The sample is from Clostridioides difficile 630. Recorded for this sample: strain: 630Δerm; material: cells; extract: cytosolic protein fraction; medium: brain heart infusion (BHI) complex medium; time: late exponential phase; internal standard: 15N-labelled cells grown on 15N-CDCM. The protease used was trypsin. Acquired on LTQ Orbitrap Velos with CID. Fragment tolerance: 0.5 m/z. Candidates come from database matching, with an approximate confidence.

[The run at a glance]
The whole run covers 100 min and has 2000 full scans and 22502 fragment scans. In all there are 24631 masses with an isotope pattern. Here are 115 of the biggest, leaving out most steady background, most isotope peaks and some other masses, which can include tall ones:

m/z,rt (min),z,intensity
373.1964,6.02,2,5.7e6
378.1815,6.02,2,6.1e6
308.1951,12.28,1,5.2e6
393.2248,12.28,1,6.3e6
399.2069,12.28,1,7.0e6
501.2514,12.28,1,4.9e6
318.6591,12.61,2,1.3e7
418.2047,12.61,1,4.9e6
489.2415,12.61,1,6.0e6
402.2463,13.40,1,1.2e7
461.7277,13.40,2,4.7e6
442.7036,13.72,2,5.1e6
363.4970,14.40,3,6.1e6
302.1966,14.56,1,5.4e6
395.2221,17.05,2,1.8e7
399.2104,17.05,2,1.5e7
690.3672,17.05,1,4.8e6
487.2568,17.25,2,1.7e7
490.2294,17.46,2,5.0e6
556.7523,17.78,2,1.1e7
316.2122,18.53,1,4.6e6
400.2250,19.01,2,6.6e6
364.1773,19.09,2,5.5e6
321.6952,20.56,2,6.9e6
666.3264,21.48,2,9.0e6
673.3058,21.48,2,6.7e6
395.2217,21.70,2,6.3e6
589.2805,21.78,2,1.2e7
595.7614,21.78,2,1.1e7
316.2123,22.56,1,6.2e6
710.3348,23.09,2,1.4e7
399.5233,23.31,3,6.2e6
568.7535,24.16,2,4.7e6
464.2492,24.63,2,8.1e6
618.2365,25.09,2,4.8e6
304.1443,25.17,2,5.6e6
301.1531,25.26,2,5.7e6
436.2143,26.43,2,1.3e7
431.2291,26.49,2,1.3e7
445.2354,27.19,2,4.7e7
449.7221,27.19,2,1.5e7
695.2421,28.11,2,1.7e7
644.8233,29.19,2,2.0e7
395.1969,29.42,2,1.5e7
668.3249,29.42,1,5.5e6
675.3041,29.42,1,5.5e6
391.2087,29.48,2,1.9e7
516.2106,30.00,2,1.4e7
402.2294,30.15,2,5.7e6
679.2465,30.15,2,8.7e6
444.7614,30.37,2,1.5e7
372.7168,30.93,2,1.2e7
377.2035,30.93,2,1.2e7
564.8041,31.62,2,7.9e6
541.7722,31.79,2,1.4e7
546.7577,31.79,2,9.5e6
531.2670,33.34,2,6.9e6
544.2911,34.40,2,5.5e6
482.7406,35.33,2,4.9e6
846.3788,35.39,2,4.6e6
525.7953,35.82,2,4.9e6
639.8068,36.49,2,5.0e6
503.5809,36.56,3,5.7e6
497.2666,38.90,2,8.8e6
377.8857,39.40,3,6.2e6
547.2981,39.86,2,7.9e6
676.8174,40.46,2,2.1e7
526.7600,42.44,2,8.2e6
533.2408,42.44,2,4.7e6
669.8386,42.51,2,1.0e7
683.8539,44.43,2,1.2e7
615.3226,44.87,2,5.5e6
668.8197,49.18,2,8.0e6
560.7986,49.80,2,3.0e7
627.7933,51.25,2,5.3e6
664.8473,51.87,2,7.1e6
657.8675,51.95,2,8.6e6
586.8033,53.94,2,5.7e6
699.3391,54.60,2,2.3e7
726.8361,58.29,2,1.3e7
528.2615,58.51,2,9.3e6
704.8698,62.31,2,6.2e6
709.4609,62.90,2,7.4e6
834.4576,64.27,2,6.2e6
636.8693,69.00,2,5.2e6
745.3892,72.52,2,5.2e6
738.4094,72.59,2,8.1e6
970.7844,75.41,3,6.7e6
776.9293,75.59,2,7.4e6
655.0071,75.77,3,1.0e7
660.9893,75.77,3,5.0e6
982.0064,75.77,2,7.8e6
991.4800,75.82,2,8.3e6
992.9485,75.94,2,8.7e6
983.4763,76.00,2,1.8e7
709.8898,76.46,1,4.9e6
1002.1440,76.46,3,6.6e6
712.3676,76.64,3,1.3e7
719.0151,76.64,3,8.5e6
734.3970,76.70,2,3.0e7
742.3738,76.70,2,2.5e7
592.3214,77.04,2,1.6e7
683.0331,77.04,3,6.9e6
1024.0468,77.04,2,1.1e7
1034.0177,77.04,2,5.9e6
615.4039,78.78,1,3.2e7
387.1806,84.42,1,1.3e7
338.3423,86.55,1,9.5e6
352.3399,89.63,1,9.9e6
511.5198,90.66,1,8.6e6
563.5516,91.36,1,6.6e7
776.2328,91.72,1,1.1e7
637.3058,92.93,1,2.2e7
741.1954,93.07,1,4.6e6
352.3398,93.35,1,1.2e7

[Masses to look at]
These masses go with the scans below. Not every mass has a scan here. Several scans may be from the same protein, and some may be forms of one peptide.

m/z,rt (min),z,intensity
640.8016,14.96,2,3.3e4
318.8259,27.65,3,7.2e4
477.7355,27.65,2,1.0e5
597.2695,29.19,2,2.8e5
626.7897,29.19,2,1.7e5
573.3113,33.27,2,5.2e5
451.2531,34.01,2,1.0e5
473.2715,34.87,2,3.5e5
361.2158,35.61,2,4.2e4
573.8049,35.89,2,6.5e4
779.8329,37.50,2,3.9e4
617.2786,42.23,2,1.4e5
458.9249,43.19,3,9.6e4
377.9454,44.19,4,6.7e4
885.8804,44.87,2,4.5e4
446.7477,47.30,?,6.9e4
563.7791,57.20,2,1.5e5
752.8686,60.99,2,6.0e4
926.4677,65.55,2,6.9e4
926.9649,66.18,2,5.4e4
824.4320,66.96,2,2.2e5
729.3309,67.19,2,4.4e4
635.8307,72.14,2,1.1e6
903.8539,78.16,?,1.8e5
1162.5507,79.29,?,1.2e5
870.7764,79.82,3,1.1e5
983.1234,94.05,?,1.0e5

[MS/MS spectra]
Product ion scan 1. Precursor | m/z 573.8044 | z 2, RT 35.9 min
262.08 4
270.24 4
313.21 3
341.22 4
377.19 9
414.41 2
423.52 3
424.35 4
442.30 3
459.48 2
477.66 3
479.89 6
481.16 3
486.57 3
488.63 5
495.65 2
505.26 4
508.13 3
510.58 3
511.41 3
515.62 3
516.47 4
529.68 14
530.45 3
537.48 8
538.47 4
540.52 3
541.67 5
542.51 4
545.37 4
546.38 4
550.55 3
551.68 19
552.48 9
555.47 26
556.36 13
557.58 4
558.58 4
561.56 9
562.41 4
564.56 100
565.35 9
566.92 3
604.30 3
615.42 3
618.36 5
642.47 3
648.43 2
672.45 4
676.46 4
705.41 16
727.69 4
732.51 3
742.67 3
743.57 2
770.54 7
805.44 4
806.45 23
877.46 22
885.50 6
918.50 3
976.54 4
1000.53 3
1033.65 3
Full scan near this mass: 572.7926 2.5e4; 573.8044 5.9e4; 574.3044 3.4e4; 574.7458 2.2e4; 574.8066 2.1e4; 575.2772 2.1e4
Putative IDs: {"LGVATSLQN[Deamidated]DK": "secure, 99%"}
From: Glutamate carboxypeptidase (CD630_08490, Q18A44)
Fragment ions: 270.24 (b3) | 313.21 (a4) | 341.22 (b4) | 377.19 (y3) | 424.35 (b5-18) | 442.30 (b5) | 505.26 (y4) | 564.56 (precursor-18^2) | 618.36 (y5) | 642.47 (b7) | 705.41 (y6) | 770.54 (b8) | 806.45 (y7) | 877.46 (y8) | 885.50 (b9) | 976.54 (y9) | 1000.53 (b10) | 1033.65 (y10)

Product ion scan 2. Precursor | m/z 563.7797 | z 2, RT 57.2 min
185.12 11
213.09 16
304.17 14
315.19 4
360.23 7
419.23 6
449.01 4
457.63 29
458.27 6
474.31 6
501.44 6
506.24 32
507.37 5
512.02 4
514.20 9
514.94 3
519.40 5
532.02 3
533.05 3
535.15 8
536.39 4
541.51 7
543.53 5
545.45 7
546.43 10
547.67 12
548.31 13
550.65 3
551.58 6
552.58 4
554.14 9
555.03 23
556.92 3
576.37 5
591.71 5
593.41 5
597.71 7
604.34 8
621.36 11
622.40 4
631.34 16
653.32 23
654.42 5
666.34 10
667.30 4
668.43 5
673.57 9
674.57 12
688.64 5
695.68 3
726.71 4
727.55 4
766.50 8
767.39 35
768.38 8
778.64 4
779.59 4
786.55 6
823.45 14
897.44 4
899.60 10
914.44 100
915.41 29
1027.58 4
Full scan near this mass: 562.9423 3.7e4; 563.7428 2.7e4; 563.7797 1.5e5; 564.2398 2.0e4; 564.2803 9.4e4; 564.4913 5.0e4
Putative IDs: {"VLFNFSDER": "uncertain, 50%", "VIFNFSDER": "uncertain, 50%"}
Leucine and isoleucine cannot be told apart here.
From: D-alanine--D-alanyl carrier protein ligase (dltA, Q183T6)
Fragment ions, assuming the first: 185.12 (a2) | 213.09 (b2) | 304.17 (y2) | 360.23 (b3) | 419.23 (y3) | 457.63 (y7^2) | 474.31 (b4) | 506.24 (y4) | 507.37 (y4 isotope) | 514.20 (y8^2) | 555.03 (precursor-18^2) | 593.41 (a5) | 604.34 (b5-17) | 621.36 (b5) | 622.40 (b5 isotope) | 653.32 (y5) | 654.42 (y5 isotope) | 767.39 (y6) | 768.38 (y6 isotope) | 823.45 (b7) | 897.44 (y7-17) | 914.44 (y7) | 915.41 (y7 isotope) | 1027.58 (y8)

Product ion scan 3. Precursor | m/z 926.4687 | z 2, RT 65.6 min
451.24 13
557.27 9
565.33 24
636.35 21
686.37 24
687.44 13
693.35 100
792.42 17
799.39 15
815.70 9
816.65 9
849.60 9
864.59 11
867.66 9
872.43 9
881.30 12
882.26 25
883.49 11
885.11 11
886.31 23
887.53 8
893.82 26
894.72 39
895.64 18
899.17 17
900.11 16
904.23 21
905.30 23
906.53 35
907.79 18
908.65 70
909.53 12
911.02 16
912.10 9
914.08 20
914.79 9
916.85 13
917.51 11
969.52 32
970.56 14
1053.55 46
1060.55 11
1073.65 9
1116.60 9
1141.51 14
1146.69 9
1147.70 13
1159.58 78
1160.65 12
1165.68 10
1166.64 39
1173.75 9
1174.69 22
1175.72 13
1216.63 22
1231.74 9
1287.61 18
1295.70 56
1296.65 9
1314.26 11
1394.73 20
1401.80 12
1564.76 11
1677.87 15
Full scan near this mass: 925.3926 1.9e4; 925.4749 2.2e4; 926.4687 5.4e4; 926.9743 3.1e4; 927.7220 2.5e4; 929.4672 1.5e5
Putative IDs: {"SALDAVEIM[Oxidation]NVGANYLR": "secure, 99%"}
From: Glutamate carboxypeptidase (CD630_08490, Q18A44)
Fragment ions: 451.24 (y3) | 557.27 (b6) | 565.33 (y4) | 636.35 (y5) | 686.37 (b7) | 687.44 (b7 isotope) | 693.35 (y6) | 792.42 (y7) | 799.39 (b8) | 906.53 (y8) | 917.51 (precursor-18^2) | 1053.55 (y9) | 1060.55 (b10) | 1141.51 (b11-18) | 1159.58 (b11) | 1160.65 (b11 isotope) | 1166.64 (y10) | 1216.63 (b12) | 1287.61 (b13) | 1295.70 (y11) | 1296.65 (y11 isotope) | 1394.73 (y12) | 1401.80 (b14) | 1564.76 (b15) | 1677.87 (b16)

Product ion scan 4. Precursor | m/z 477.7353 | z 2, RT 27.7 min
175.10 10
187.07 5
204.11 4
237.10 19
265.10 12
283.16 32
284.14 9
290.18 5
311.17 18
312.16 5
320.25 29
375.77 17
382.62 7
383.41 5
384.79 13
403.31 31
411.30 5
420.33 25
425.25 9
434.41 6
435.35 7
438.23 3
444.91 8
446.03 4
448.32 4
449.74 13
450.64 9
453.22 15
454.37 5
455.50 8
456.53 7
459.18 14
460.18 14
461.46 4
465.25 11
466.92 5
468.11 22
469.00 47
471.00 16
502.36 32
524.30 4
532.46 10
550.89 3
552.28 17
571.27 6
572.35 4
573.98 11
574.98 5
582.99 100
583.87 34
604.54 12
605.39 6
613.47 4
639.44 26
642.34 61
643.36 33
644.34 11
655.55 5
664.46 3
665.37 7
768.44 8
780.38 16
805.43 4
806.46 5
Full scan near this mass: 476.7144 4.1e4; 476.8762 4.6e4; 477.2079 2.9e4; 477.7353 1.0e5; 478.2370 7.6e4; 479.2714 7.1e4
Putative IDs: {"DAEHVLDR": "secure, 99%"}
From: Glutamate carboxypeptidase (CD630_08490, Q18A44)
Fragment ions: 175.10 (y1) | 187.07 (b2) | 290.18 (y2) | 320.25 (y5^2) | 384.79 (y6^2) | 403.31 (y3) | 420.33 (y7^2) | 425.25 (a4) | 453.22 (b4) | 454.37 (b4 isotope) | 469.00 (precursor-18^2) | 502.36 (y4) | 524.30 (a5) | 552.28 (b5) | 639.44 (y5) | 665.37 (b6) | 768.44 (y6) | 780.38 (b7)

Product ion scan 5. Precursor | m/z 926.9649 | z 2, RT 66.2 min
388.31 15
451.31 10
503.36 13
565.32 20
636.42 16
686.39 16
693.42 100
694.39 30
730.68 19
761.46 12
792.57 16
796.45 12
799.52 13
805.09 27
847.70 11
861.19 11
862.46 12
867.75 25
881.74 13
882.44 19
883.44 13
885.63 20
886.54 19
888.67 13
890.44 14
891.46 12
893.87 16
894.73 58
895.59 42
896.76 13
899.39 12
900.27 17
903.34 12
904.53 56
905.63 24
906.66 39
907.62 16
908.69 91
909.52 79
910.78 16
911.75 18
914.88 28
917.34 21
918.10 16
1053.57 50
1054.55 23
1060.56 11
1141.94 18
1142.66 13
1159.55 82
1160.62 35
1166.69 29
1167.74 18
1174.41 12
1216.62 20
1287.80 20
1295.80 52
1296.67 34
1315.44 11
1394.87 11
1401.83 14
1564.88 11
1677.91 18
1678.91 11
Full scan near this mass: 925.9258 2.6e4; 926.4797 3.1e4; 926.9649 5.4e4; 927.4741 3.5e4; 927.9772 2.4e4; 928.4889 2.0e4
Putative IDs: {"SALDAVEIM[Oxidation]NVGANYLR as its M+1 isotope": "secure, 99%"}
From: Glutamate carboxypeptidase (CD630_08490, Q18A44)
Fragment ions: 451.31 (y3) | 565.32 (y4) | 636.42 (y5) | 686.39 (b7) | 693.42 (y6) | 694.39 (y6 isotope) | 792.57 (y7) | 799.52 (b8) | 847.70 (y15^2) | 906.66 (y8) | 907.62 (y8 isotope) | 1053.57 (y9) | 1054.55 (y9 isotope) | 1060.56 (b10) | 1142.66 (b11-17) | 1159.55 (b11) | 1160.62 (b11 isotope) | 1166.69 (y10) | 1167.74 (y10 isotope) | 1216.62 (b12) | 1287.80 (b13) | 1295.80 (y11) | 1296.67 (y11 isotope) | 1394.87 (y12) | 1401.83 (b14) | 1564.88 (b15) | 1677.91 (b16) | 1678.91 (b16 isotope)

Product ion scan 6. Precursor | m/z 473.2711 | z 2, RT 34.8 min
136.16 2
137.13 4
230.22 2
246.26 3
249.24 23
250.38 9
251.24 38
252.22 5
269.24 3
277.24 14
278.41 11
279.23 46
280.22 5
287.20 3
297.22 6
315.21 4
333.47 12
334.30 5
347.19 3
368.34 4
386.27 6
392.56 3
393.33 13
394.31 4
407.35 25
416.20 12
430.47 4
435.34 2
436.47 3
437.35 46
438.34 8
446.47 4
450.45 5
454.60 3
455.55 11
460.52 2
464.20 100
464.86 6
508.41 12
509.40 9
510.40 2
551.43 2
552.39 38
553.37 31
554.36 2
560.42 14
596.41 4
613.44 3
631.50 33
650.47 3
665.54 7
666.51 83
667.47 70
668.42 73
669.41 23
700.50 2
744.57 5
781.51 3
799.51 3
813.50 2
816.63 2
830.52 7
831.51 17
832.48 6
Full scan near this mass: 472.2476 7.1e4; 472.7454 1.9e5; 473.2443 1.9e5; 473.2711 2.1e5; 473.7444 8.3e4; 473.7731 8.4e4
Putative IDs: {"GGSLANLSVK": "secure, 99%"}
From: Glutamate carboxypeptidase (CD630_08490, Q18A44)
Fragment ions: 246.26 (y2) | 287.20 (a4) | 297.22 (b4-18) | 333.47 (y3) | 368.34 (b5-18) | 386.27 (b5) | 407.35 (y8-18^2) | 416.20 (y8^2) | 446.47 (y4) | 464.20 (precursor-18^2) | 560.42 (y5) | 596.41 (b7-17) | 631.50 (y6) | 700.50 (b8) | 744.57 (y7) | 781.51 (b9-18) | 799.51 (b9) | 813.50 (y8-18) | 831.51 (y8) | 832.48 (y8 isotope)

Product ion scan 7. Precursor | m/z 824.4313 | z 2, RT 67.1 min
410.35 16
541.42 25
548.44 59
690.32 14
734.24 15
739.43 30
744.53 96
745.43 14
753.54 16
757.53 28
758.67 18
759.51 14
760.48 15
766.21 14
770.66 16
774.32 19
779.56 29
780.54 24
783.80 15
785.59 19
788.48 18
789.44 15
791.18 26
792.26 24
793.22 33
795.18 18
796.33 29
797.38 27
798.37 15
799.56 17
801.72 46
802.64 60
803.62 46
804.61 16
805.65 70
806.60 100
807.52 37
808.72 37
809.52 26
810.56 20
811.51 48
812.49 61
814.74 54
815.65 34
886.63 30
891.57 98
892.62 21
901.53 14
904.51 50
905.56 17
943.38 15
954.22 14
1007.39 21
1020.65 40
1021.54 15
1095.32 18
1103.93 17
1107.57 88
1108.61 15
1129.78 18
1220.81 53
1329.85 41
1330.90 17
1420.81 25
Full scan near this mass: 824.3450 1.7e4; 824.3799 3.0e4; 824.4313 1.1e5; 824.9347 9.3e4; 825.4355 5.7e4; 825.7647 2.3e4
Putative IDs: {"NISIISEFPTNIN[Deamidated]GK": "favoured, 70%", "NISIISEFPTN[Deamidated]INGK": "outside chance, 20%"}
Same sequence; the site is what is uncertain.
From: D-alanine--D-alanyl carrier protein ligase (dltA, Q183T6)
Fragment ions, assuming the first: 410.35 (b4-18) | 541.42 (b5) | 744.53 (y7) | 745.43 (y7 isotope) | 757.53 (b7) | 758.67 (b7 isotope) | 886.63 (b8-18) | 891.57 (y8) | 892.62 (y8 isotope) | 904.51 (b8) | 905.56 (b8 isotope) | 1020.65 (y9) | 1021.54 (y9 isotope) | 1107.57 (y10) | 1108.61 (y10 isotope) | 1220.81 (y11) | 1329.85 (b12) | 1330.90 (b12 isotope) | 1420.81 (y13)

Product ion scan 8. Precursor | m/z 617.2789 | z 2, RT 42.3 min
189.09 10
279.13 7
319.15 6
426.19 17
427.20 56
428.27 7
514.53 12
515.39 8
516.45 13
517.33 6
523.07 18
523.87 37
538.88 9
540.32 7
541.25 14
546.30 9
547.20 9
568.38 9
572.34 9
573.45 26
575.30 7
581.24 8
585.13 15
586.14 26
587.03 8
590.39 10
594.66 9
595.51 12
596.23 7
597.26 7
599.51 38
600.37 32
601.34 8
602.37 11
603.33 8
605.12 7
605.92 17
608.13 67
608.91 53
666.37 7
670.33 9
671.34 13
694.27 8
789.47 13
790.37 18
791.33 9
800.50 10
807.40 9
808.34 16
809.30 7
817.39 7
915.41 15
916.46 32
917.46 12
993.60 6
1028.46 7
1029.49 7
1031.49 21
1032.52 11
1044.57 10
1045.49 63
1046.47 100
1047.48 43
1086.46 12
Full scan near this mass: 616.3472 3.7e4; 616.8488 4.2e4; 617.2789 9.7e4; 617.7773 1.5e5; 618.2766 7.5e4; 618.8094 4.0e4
Putative IDs: unknown

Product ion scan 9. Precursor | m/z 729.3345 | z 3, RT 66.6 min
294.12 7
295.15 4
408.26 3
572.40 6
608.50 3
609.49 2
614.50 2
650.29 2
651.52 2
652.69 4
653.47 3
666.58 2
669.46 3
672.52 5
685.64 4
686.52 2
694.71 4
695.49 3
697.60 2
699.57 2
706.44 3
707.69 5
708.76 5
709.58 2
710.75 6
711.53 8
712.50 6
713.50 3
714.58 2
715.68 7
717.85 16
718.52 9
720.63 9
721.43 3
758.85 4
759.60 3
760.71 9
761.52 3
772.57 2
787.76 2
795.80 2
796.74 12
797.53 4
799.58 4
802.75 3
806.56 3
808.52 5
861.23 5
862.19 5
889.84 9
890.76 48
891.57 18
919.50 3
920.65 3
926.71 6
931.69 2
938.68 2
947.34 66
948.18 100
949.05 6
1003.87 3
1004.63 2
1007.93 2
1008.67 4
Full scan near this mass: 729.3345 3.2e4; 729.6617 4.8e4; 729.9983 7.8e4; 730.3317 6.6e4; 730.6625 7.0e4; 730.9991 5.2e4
Putative IDs: none found

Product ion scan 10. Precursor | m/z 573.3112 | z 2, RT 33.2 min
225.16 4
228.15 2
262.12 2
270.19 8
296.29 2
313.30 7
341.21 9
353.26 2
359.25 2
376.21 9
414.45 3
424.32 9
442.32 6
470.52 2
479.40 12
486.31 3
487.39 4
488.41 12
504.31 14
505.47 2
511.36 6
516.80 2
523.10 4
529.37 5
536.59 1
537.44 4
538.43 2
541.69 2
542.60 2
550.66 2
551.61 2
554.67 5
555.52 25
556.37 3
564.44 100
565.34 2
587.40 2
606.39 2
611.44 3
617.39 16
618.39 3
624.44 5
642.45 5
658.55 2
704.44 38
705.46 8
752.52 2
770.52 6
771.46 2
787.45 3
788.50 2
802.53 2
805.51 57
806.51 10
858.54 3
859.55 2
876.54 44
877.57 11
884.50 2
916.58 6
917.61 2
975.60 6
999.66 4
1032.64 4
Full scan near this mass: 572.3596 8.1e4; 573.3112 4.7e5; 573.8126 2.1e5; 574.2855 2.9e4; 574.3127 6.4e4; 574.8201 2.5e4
Relative to scan 1, this peptide measures about 0.99 Da lighter. Shared peaks include scan 1's b3, b4, b5, b7 and b8.
Putative IDs: {"LGVATSLQNDK": "secure, 99%"}
From: Glutamate carboxypeptidase (CD630_08490, Q18A44)
Fragment ions: 270.19 (b3) | 313.30 (a4) | 341.21 (b4) | 376.21 (y3) | 424.32 (b5-18) | 442.32 (b5) | 479.40 (y9-18^2) | 486.31 (y4-18) | 488.41 (y9^2) | 504.31 (y4) | 505.47 (y4 isotope) | 511.36 (b6-18) | 529.37 (b6) | 564.44 (precursor-18^2) | 617.39 (y5) | 618.39 (y5 isotope) | 624.44 (b7-18) | 642.45 (b7) | 704.44 (y6) | 705.46 (y6 isotope) | 752.52 (b8-18) | 770.52 (b8) | 771.46 (b8 isotope) | 787.45 (y7-18) | 805.51 (y7) | 806.51 (y7 isotope) | 858.54 (y8-18) | 876.54 (y8) | 877.57 (y8 isotope) | 884.50 (b9) | 975.60 (y9) | 999.66 (b10) | 1032.64 (y10)

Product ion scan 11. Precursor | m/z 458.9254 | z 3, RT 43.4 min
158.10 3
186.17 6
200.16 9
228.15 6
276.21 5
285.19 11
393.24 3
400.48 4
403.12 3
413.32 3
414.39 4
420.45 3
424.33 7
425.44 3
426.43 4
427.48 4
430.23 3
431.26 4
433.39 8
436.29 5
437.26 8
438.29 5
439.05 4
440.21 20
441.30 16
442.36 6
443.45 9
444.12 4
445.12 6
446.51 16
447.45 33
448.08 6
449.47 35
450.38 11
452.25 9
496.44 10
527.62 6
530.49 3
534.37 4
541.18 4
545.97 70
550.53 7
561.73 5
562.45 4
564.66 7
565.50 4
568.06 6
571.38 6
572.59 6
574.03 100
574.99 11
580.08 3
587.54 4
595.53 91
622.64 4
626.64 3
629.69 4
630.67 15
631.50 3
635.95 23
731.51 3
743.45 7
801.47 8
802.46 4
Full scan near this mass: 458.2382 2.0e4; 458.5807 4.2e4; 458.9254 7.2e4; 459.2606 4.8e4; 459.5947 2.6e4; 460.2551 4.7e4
Putative IDs: {"NAVVLPVYKDEK": "secure, 98%"}
From: D-alanine--D-alanyl carrier protein ligase (dltA, Q183T6)
Fragment ions: 158.10 (a2) | 186.17 (b2) | 276.21 (y2) | 285.19 (b3) | 440.21 (y7^2) | 496.44 (y8^2) | 545.97 (y9^2) | 595.53 (y10^2) | 630.67 (y11^2)

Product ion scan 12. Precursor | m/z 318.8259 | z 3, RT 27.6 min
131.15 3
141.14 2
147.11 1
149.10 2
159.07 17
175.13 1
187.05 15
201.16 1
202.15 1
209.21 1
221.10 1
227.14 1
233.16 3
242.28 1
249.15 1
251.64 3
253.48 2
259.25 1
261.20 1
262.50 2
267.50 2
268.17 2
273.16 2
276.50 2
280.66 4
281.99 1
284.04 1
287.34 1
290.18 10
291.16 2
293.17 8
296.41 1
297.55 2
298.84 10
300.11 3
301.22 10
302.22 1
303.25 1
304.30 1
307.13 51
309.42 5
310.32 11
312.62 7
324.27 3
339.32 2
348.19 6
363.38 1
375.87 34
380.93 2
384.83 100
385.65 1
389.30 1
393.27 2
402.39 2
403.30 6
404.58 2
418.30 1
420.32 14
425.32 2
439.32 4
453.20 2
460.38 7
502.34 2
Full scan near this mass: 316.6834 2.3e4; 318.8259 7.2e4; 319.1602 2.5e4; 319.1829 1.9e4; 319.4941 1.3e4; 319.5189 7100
Same neutral mass as scan 4, in a different charge state and at about the same time. Shared peaks include that scan's b2, y2, y3, y4, y6^2 and y7^2.
Putative IDs: {"DAEHVLDR": "secure, 99%"}
From: Glutamate carboxypeptidase (CD630_08490, Q18A44)
Fragment ions: 159.07 (a2) | 187.05 (b2) | 251.64 (y4^2) | 290.18 (y2) | 375.87 (y6-18^2) | 384.83 (y6^2) | 403.30 (y3) | 420.32 (y7^2) | 502.34 (y4)

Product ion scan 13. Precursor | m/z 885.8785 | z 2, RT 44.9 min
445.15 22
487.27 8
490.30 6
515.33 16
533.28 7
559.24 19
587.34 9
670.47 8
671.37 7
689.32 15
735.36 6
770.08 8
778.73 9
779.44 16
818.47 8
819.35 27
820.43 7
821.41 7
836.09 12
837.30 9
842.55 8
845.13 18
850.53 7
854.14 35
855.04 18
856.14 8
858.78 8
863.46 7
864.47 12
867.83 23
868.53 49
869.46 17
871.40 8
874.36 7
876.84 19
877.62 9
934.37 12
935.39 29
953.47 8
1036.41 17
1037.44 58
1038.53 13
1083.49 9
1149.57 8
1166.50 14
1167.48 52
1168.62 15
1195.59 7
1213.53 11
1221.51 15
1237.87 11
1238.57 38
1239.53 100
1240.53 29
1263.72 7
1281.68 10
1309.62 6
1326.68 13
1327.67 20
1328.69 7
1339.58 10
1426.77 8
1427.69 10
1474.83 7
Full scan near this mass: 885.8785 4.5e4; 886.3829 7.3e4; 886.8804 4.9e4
Putative IDs: unassigned

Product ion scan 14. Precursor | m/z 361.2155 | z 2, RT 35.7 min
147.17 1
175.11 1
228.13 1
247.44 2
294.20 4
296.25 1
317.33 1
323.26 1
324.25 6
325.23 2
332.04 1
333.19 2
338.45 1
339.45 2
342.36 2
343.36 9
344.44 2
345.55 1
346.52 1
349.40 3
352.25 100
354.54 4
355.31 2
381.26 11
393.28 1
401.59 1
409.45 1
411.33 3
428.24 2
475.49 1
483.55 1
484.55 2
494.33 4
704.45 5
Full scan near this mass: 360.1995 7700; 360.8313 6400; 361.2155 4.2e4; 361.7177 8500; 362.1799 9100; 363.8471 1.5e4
Putative IDs: {"GAVISFK": "secure, 98%"}
From: Uncharacterized protein (PDLFYP43_01940, A0A6N2ZH37)
Fragment ions: 294.20 (y2) | 352.25 (precursor-18^2) | 381.26 (y3) | 411.33 (b5-17) | 428.24 (b5) | 494.33 (y4)

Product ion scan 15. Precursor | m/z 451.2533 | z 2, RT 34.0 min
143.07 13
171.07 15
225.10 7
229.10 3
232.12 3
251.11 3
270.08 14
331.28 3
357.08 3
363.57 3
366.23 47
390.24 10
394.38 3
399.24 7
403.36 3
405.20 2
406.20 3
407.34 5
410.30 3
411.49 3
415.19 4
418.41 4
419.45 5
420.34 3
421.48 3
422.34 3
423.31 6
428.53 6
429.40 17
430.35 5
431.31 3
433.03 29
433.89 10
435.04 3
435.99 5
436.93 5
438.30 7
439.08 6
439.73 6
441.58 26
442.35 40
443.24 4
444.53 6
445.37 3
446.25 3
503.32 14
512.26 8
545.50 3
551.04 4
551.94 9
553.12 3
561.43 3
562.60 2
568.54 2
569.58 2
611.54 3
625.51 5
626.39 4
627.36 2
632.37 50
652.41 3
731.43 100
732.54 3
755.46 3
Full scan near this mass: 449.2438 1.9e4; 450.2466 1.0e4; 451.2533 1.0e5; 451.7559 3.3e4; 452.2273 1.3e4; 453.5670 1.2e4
Putative IDs: {"GIVELNEK": "secure, 99%"}
From: D-alanine--D-alanyl carrier protein ligase (dltA, Q183T6)
Fragment ions: 143.07 (a2) | 171.07 (b2) | 270.08 (b3) | 366.23 (y6^2) | 390.24 (y3) | 399.24 (b4) | 442.35 (precursor-18^2) | 503.32 (y4) | 512.26 (b5) | 626.39 (b6) | 632.37 (y5) | 731.43 (y6) | 732.54 (y6 isotope) | 755.46 (b7)

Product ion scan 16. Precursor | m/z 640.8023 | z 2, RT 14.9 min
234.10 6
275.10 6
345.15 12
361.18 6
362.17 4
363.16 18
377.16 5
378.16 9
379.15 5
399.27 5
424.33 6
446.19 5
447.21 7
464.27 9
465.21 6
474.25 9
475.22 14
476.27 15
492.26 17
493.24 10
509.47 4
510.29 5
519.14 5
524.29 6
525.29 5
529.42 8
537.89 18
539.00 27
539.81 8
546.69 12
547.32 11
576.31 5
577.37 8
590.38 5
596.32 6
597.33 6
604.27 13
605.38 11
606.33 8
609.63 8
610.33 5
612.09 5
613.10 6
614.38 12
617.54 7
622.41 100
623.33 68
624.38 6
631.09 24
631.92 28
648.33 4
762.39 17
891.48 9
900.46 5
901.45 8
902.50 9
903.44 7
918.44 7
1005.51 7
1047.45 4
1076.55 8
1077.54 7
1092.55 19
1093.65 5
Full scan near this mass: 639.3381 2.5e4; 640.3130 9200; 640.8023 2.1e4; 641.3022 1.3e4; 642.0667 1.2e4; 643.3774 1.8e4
Putative IDs: {"TSSNENTAIESK": "secure, 99%"}
From: Protein translocase subunit SecA 2 (secA2, Q183M9)
Fragment ions: 234.10 (y2) | 345.15 (y3-18) | 363.16 (y3) | 446.19 (y8^2) | 476.27 (y4) | 519.14 (b5) | 537.89 (y10-18^2) | 546.69 (y10^2) | 547.32 (y5) | 590.38 (y11^2) | 631.92 (precursor-18^2) | 648.33 (y6) | 762.39 (y7) | 891.48 (y8) | 900.46 (b9-18) | 901.45 (b9-17) | 918.44 (b9) | 1005.51 (y9) | 1047.45 (b10) | 1092.55 (y10) | 1093.65 (y10 isotope)

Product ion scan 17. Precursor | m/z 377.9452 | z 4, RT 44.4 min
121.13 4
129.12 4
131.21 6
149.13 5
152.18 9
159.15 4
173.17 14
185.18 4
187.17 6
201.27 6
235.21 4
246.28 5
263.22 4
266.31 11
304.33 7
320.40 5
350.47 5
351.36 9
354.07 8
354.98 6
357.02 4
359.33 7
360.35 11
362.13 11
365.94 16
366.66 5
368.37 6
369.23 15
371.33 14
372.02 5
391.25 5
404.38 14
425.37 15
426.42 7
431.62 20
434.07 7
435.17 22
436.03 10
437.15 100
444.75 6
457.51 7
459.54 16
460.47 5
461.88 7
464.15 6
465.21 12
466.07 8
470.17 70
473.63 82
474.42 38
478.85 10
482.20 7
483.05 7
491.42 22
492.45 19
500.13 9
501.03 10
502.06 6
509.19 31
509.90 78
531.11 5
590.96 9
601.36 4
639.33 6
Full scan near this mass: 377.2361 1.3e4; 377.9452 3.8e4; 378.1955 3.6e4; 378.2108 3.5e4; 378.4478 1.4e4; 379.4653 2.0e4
Putative IDs: {"TVKEEDFELDRK": "probable, 95%"}
From: Protein translocase subunit SecA 2 (secA2, Q183M9)
Fragment ions: 152.18 (y2^2) | 173.17 (a2) | 201.27 (b2) | 266.31 (y4^2) | 404.38 (y6^2) | 425.37 (b7^2) | 437.15 (y10^3) | 461.88 (y7^2) | 470.17 (y11^3) | 590.96 (y9^2)

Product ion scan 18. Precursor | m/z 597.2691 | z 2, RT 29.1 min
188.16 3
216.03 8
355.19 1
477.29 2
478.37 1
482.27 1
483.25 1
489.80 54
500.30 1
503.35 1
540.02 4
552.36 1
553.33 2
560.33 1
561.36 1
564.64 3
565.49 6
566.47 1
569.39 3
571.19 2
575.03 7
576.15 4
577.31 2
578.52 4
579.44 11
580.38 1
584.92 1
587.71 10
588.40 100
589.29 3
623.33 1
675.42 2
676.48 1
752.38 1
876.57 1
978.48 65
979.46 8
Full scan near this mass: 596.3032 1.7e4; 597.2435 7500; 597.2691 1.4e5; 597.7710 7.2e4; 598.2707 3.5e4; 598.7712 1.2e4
Putative IDs: {"NTPEEEEFAK": "probable, 90%"}
From: Glutamate carboxypeptidase (CD630_08490, Q18A44)
Fragment ions: 188.16 (a2) | 216.03 (b2) | 489.80 (y8^2) | 553.33 (b5-18) | 588.40 (precursor-18^2) | 978.48 (y8) | 979.46 (y8 isotope)

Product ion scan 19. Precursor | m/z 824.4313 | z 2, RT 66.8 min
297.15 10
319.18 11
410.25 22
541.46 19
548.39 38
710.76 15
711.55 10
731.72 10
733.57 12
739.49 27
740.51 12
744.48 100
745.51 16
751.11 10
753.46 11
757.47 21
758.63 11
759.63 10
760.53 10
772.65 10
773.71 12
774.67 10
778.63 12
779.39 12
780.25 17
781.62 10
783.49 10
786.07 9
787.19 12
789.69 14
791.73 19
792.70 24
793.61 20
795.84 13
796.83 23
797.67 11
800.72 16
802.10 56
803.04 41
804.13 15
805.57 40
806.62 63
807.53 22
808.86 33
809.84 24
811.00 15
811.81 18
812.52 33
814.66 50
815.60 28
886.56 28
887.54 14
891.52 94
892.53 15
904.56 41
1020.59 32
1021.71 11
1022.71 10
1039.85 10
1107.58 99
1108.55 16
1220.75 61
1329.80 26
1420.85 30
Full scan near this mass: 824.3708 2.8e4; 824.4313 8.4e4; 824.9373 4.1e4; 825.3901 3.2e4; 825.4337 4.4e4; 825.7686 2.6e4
Putative IDs: {"NISIISEFPTNIN[Deamidated]GK": "probable, 95%"}
From: D-alanine--D-alanyl carrier protein ligase (dltA, Q183T6)
Fragment ions: 297.15 (b3-18) | 319.18 (y3) | 410.25 (b4-18) | 541.46 (b5) | 739.49 (b7-18) | 744.48 (y7) | 745.51 (y7 isotope) | 757.47 (b7) | 758.63 (b7 isotope) | 886.56 (b8-18) | 891.52 (y8) | 892.53 (y8 isotope) | 904.56 (b8) | 1020.59 (y9) | 1021.71 (y9 isotope) | 1107.58 (y10) | 1108.55 (y10 isotope) | 1220.75 (y11) | 1329.80 (b12) | 1420.85 (y13)

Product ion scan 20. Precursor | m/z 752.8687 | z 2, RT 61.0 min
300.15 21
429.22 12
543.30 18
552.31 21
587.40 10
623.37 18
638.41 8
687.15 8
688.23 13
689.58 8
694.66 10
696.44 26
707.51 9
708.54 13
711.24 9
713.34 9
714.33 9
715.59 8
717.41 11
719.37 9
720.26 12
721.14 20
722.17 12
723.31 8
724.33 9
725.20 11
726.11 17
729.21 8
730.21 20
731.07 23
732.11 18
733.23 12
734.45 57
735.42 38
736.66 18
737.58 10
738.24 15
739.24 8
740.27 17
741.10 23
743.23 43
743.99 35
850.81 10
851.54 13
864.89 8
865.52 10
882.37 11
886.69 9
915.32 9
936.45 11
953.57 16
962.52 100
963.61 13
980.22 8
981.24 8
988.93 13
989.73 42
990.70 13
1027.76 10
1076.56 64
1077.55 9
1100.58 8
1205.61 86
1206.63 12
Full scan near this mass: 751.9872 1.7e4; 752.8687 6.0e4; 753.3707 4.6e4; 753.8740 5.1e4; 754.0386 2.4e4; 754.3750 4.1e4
Putative IDs: {"IWENPELAFEEK": "secure, 99%"}
From: Glutamate carboxypeptidase (CD630_08490, Q18A44)
Fragment ions: 300.15 (b2) | 429.22 (b3) | 543.30 (b4) | 552.31 (y4) | 623.37 (y5 or b5-17) | 696.44 (y11^2) | 719.37 (y6-17) | 865.52 (y7) | 936.45 (b8-17) | 953.57 (b8) | 962.52 (y8) | 963.61 (y8 isotope) | 1076.56 (y9) | 1077.55 (y9 isotope) | 1100.58 (b9) | 1205.61 (y10) | 1206.63 (y10 isotope)

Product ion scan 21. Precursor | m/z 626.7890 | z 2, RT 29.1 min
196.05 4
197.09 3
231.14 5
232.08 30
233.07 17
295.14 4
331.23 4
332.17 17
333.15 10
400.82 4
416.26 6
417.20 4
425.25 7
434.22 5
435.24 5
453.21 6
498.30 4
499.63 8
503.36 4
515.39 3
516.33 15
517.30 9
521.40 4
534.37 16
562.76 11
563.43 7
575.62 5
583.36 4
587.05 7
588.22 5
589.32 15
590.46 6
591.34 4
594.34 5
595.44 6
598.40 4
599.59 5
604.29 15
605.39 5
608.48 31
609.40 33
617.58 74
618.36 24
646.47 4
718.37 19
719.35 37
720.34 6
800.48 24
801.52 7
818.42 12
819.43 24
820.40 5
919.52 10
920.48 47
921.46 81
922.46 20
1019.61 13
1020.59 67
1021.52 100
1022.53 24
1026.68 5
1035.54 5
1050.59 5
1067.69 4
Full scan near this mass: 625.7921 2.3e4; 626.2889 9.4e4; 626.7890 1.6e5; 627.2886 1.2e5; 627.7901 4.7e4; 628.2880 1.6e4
Putative IDs: unassigned

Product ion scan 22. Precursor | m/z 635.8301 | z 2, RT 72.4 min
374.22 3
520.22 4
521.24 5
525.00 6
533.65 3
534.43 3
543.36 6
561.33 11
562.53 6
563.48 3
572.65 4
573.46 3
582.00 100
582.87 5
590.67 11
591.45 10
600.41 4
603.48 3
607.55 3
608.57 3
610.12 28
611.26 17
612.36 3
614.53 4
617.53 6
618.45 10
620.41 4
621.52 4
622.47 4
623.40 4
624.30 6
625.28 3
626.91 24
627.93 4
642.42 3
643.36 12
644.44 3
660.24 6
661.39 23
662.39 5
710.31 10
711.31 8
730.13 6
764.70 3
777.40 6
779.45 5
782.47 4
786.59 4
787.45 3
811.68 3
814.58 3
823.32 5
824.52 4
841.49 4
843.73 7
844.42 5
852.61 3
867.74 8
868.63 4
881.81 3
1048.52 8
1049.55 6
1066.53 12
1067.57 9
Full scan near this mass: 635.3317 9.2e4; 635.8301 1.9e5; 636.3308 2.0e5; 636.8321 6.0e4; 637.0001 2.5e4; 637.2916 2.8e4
Putative IDs: no confident match

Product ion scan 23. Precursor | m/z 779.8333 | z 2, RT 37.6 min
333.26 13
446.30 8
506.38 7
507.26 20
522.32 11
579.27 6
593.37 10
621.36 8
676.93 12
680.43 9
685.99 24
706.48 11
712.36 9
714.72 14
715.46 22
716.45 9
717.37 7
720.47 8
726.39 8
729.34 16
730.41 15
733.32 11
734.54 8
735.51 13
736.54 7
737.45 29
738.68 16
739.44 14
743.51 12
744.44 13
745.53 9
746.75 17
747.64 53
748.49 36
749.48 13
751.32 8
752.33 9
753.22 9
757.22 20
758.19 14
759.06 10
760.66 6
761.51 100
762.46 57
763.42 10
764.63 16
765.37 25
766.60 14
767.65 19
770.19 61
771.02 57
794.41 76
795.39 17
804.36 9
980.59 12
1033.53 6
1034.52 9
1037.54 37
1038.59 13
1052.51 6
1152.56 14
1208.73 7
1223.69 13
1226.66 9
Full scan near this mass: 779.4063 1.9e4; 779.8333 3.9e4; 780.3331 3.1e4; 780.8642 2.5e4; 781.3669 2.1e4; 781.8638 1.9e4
Putative IDs: {"TSM[Oxidation]ADGWGGSM[Oxidation]IGTR": "secure, 99%"}
From: Carbon monoxide dehydrogenase (cooS1, Q189R4)
Fragment ions: 333.26 (y3) | 446.30 (y4) | 522.32 (b5) | 579.27 (b6) | 593.37 (y5) | 680.43 (y6) | 685.99 (y13^2) | 729.34 (y14^2) | 737.45 (y7) | 765.37 (b7) | 794.41 (y8) | 795.39 (y8 isotope) | 804.36 (b8-18) | 980.59 (y9) | 1037.54 (y10) | 1038.59 (y10 isotope) | 1152.56 (y11) | 1223.69 (y12) | 1226.66 (b12)

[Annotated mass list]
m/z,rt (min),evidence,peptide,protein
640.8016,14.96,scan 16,TSSNENTAIESK,secA2
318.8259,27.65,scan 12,DAEHVLDR,Glutamate carboxypeptidase (Q18A44)
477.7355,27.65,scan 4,DAEHVLDR,Glutamate carboxypeptidase (Q18A44)
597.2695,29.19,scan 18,NTPEEEEFAK,Glutamate carboxypeptidase (Q18A44)
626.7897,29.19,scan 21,unknown,-
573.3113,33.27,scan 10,LGVATSLQNDK,Glutamate carboxypeptidase (Q18A44)
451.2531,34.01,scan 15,GIVELNEK,dltA
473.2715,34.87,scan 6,GGSLANLSVK,Glutamate carboxypeptidase (Q18A44)
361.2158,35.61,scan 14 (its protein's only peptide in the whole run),GAVISFK,Uncharacterized protein (A0A6N2ZH37) (rests on one peptide)
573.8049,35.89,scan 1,LGVATSLQN[Deamidated]DK,Glutamate carboxypeptidase (Q18A44)
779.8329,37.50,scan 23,TSM[Oxidation]ADGWGGSM[Oxidation]IGTR,cooS1
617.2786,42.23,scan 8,unknown,-
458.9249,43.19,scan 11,NAVVLPVYKDEK,dltA
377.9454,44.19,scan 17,TVKEEDFELDRK,secA2
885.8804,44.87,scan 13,unknown,-
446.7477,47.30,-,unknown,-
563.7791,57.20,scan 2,VLFNFSDER (I or L uncertain),dltA
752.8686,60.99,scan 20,IWENPELAFEEK,Glutamate carboxypeptidase (Q18A44)
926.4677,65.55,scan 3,SALDAVEIM[Oxidation]NVGANYLR,Glutamate carboxypeptidase (Q18A44)
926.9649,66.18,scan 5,SALDAVEIM[Oxidation]NVGANYLR as its M+1 isotope,Glutamate carboxypeptidase (Q18A44)
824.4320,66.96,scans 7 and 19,NISIISEFPTNIN[Deamidated]GK,dltA
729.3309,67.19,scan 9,unknown,-
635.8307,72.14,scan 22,unknown,-
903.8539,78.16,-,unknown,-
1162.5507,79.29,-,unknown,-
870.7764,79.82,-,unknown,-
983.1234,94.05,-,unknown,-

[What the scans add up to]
- Scans 1, 3, 4, 5, 6, 10, 12, 18 and 20: 6 peptides of Glutamate carboxypeptidase (CD630_08490, Q18A44). These scans cover residues 23-34, 176-185, 204-220, 260-267, 316-325 and 337-347 of its 455 residues.
- Scans 2, 7, 11, 15 and 19: 4 peptides of D-alanine--D-alanyl carrier protein ligase (dltA, Q183T6). These scans cover residues 99-107, 428-439, 445-452 and 480-494 of its 504 residues.
- Scans 16 and 17: 2 peptides of Protein translocase subunit SecA 2 (secA2, Q183M9). These scans cover residues 243-254 and 567-578 of its 781 residues.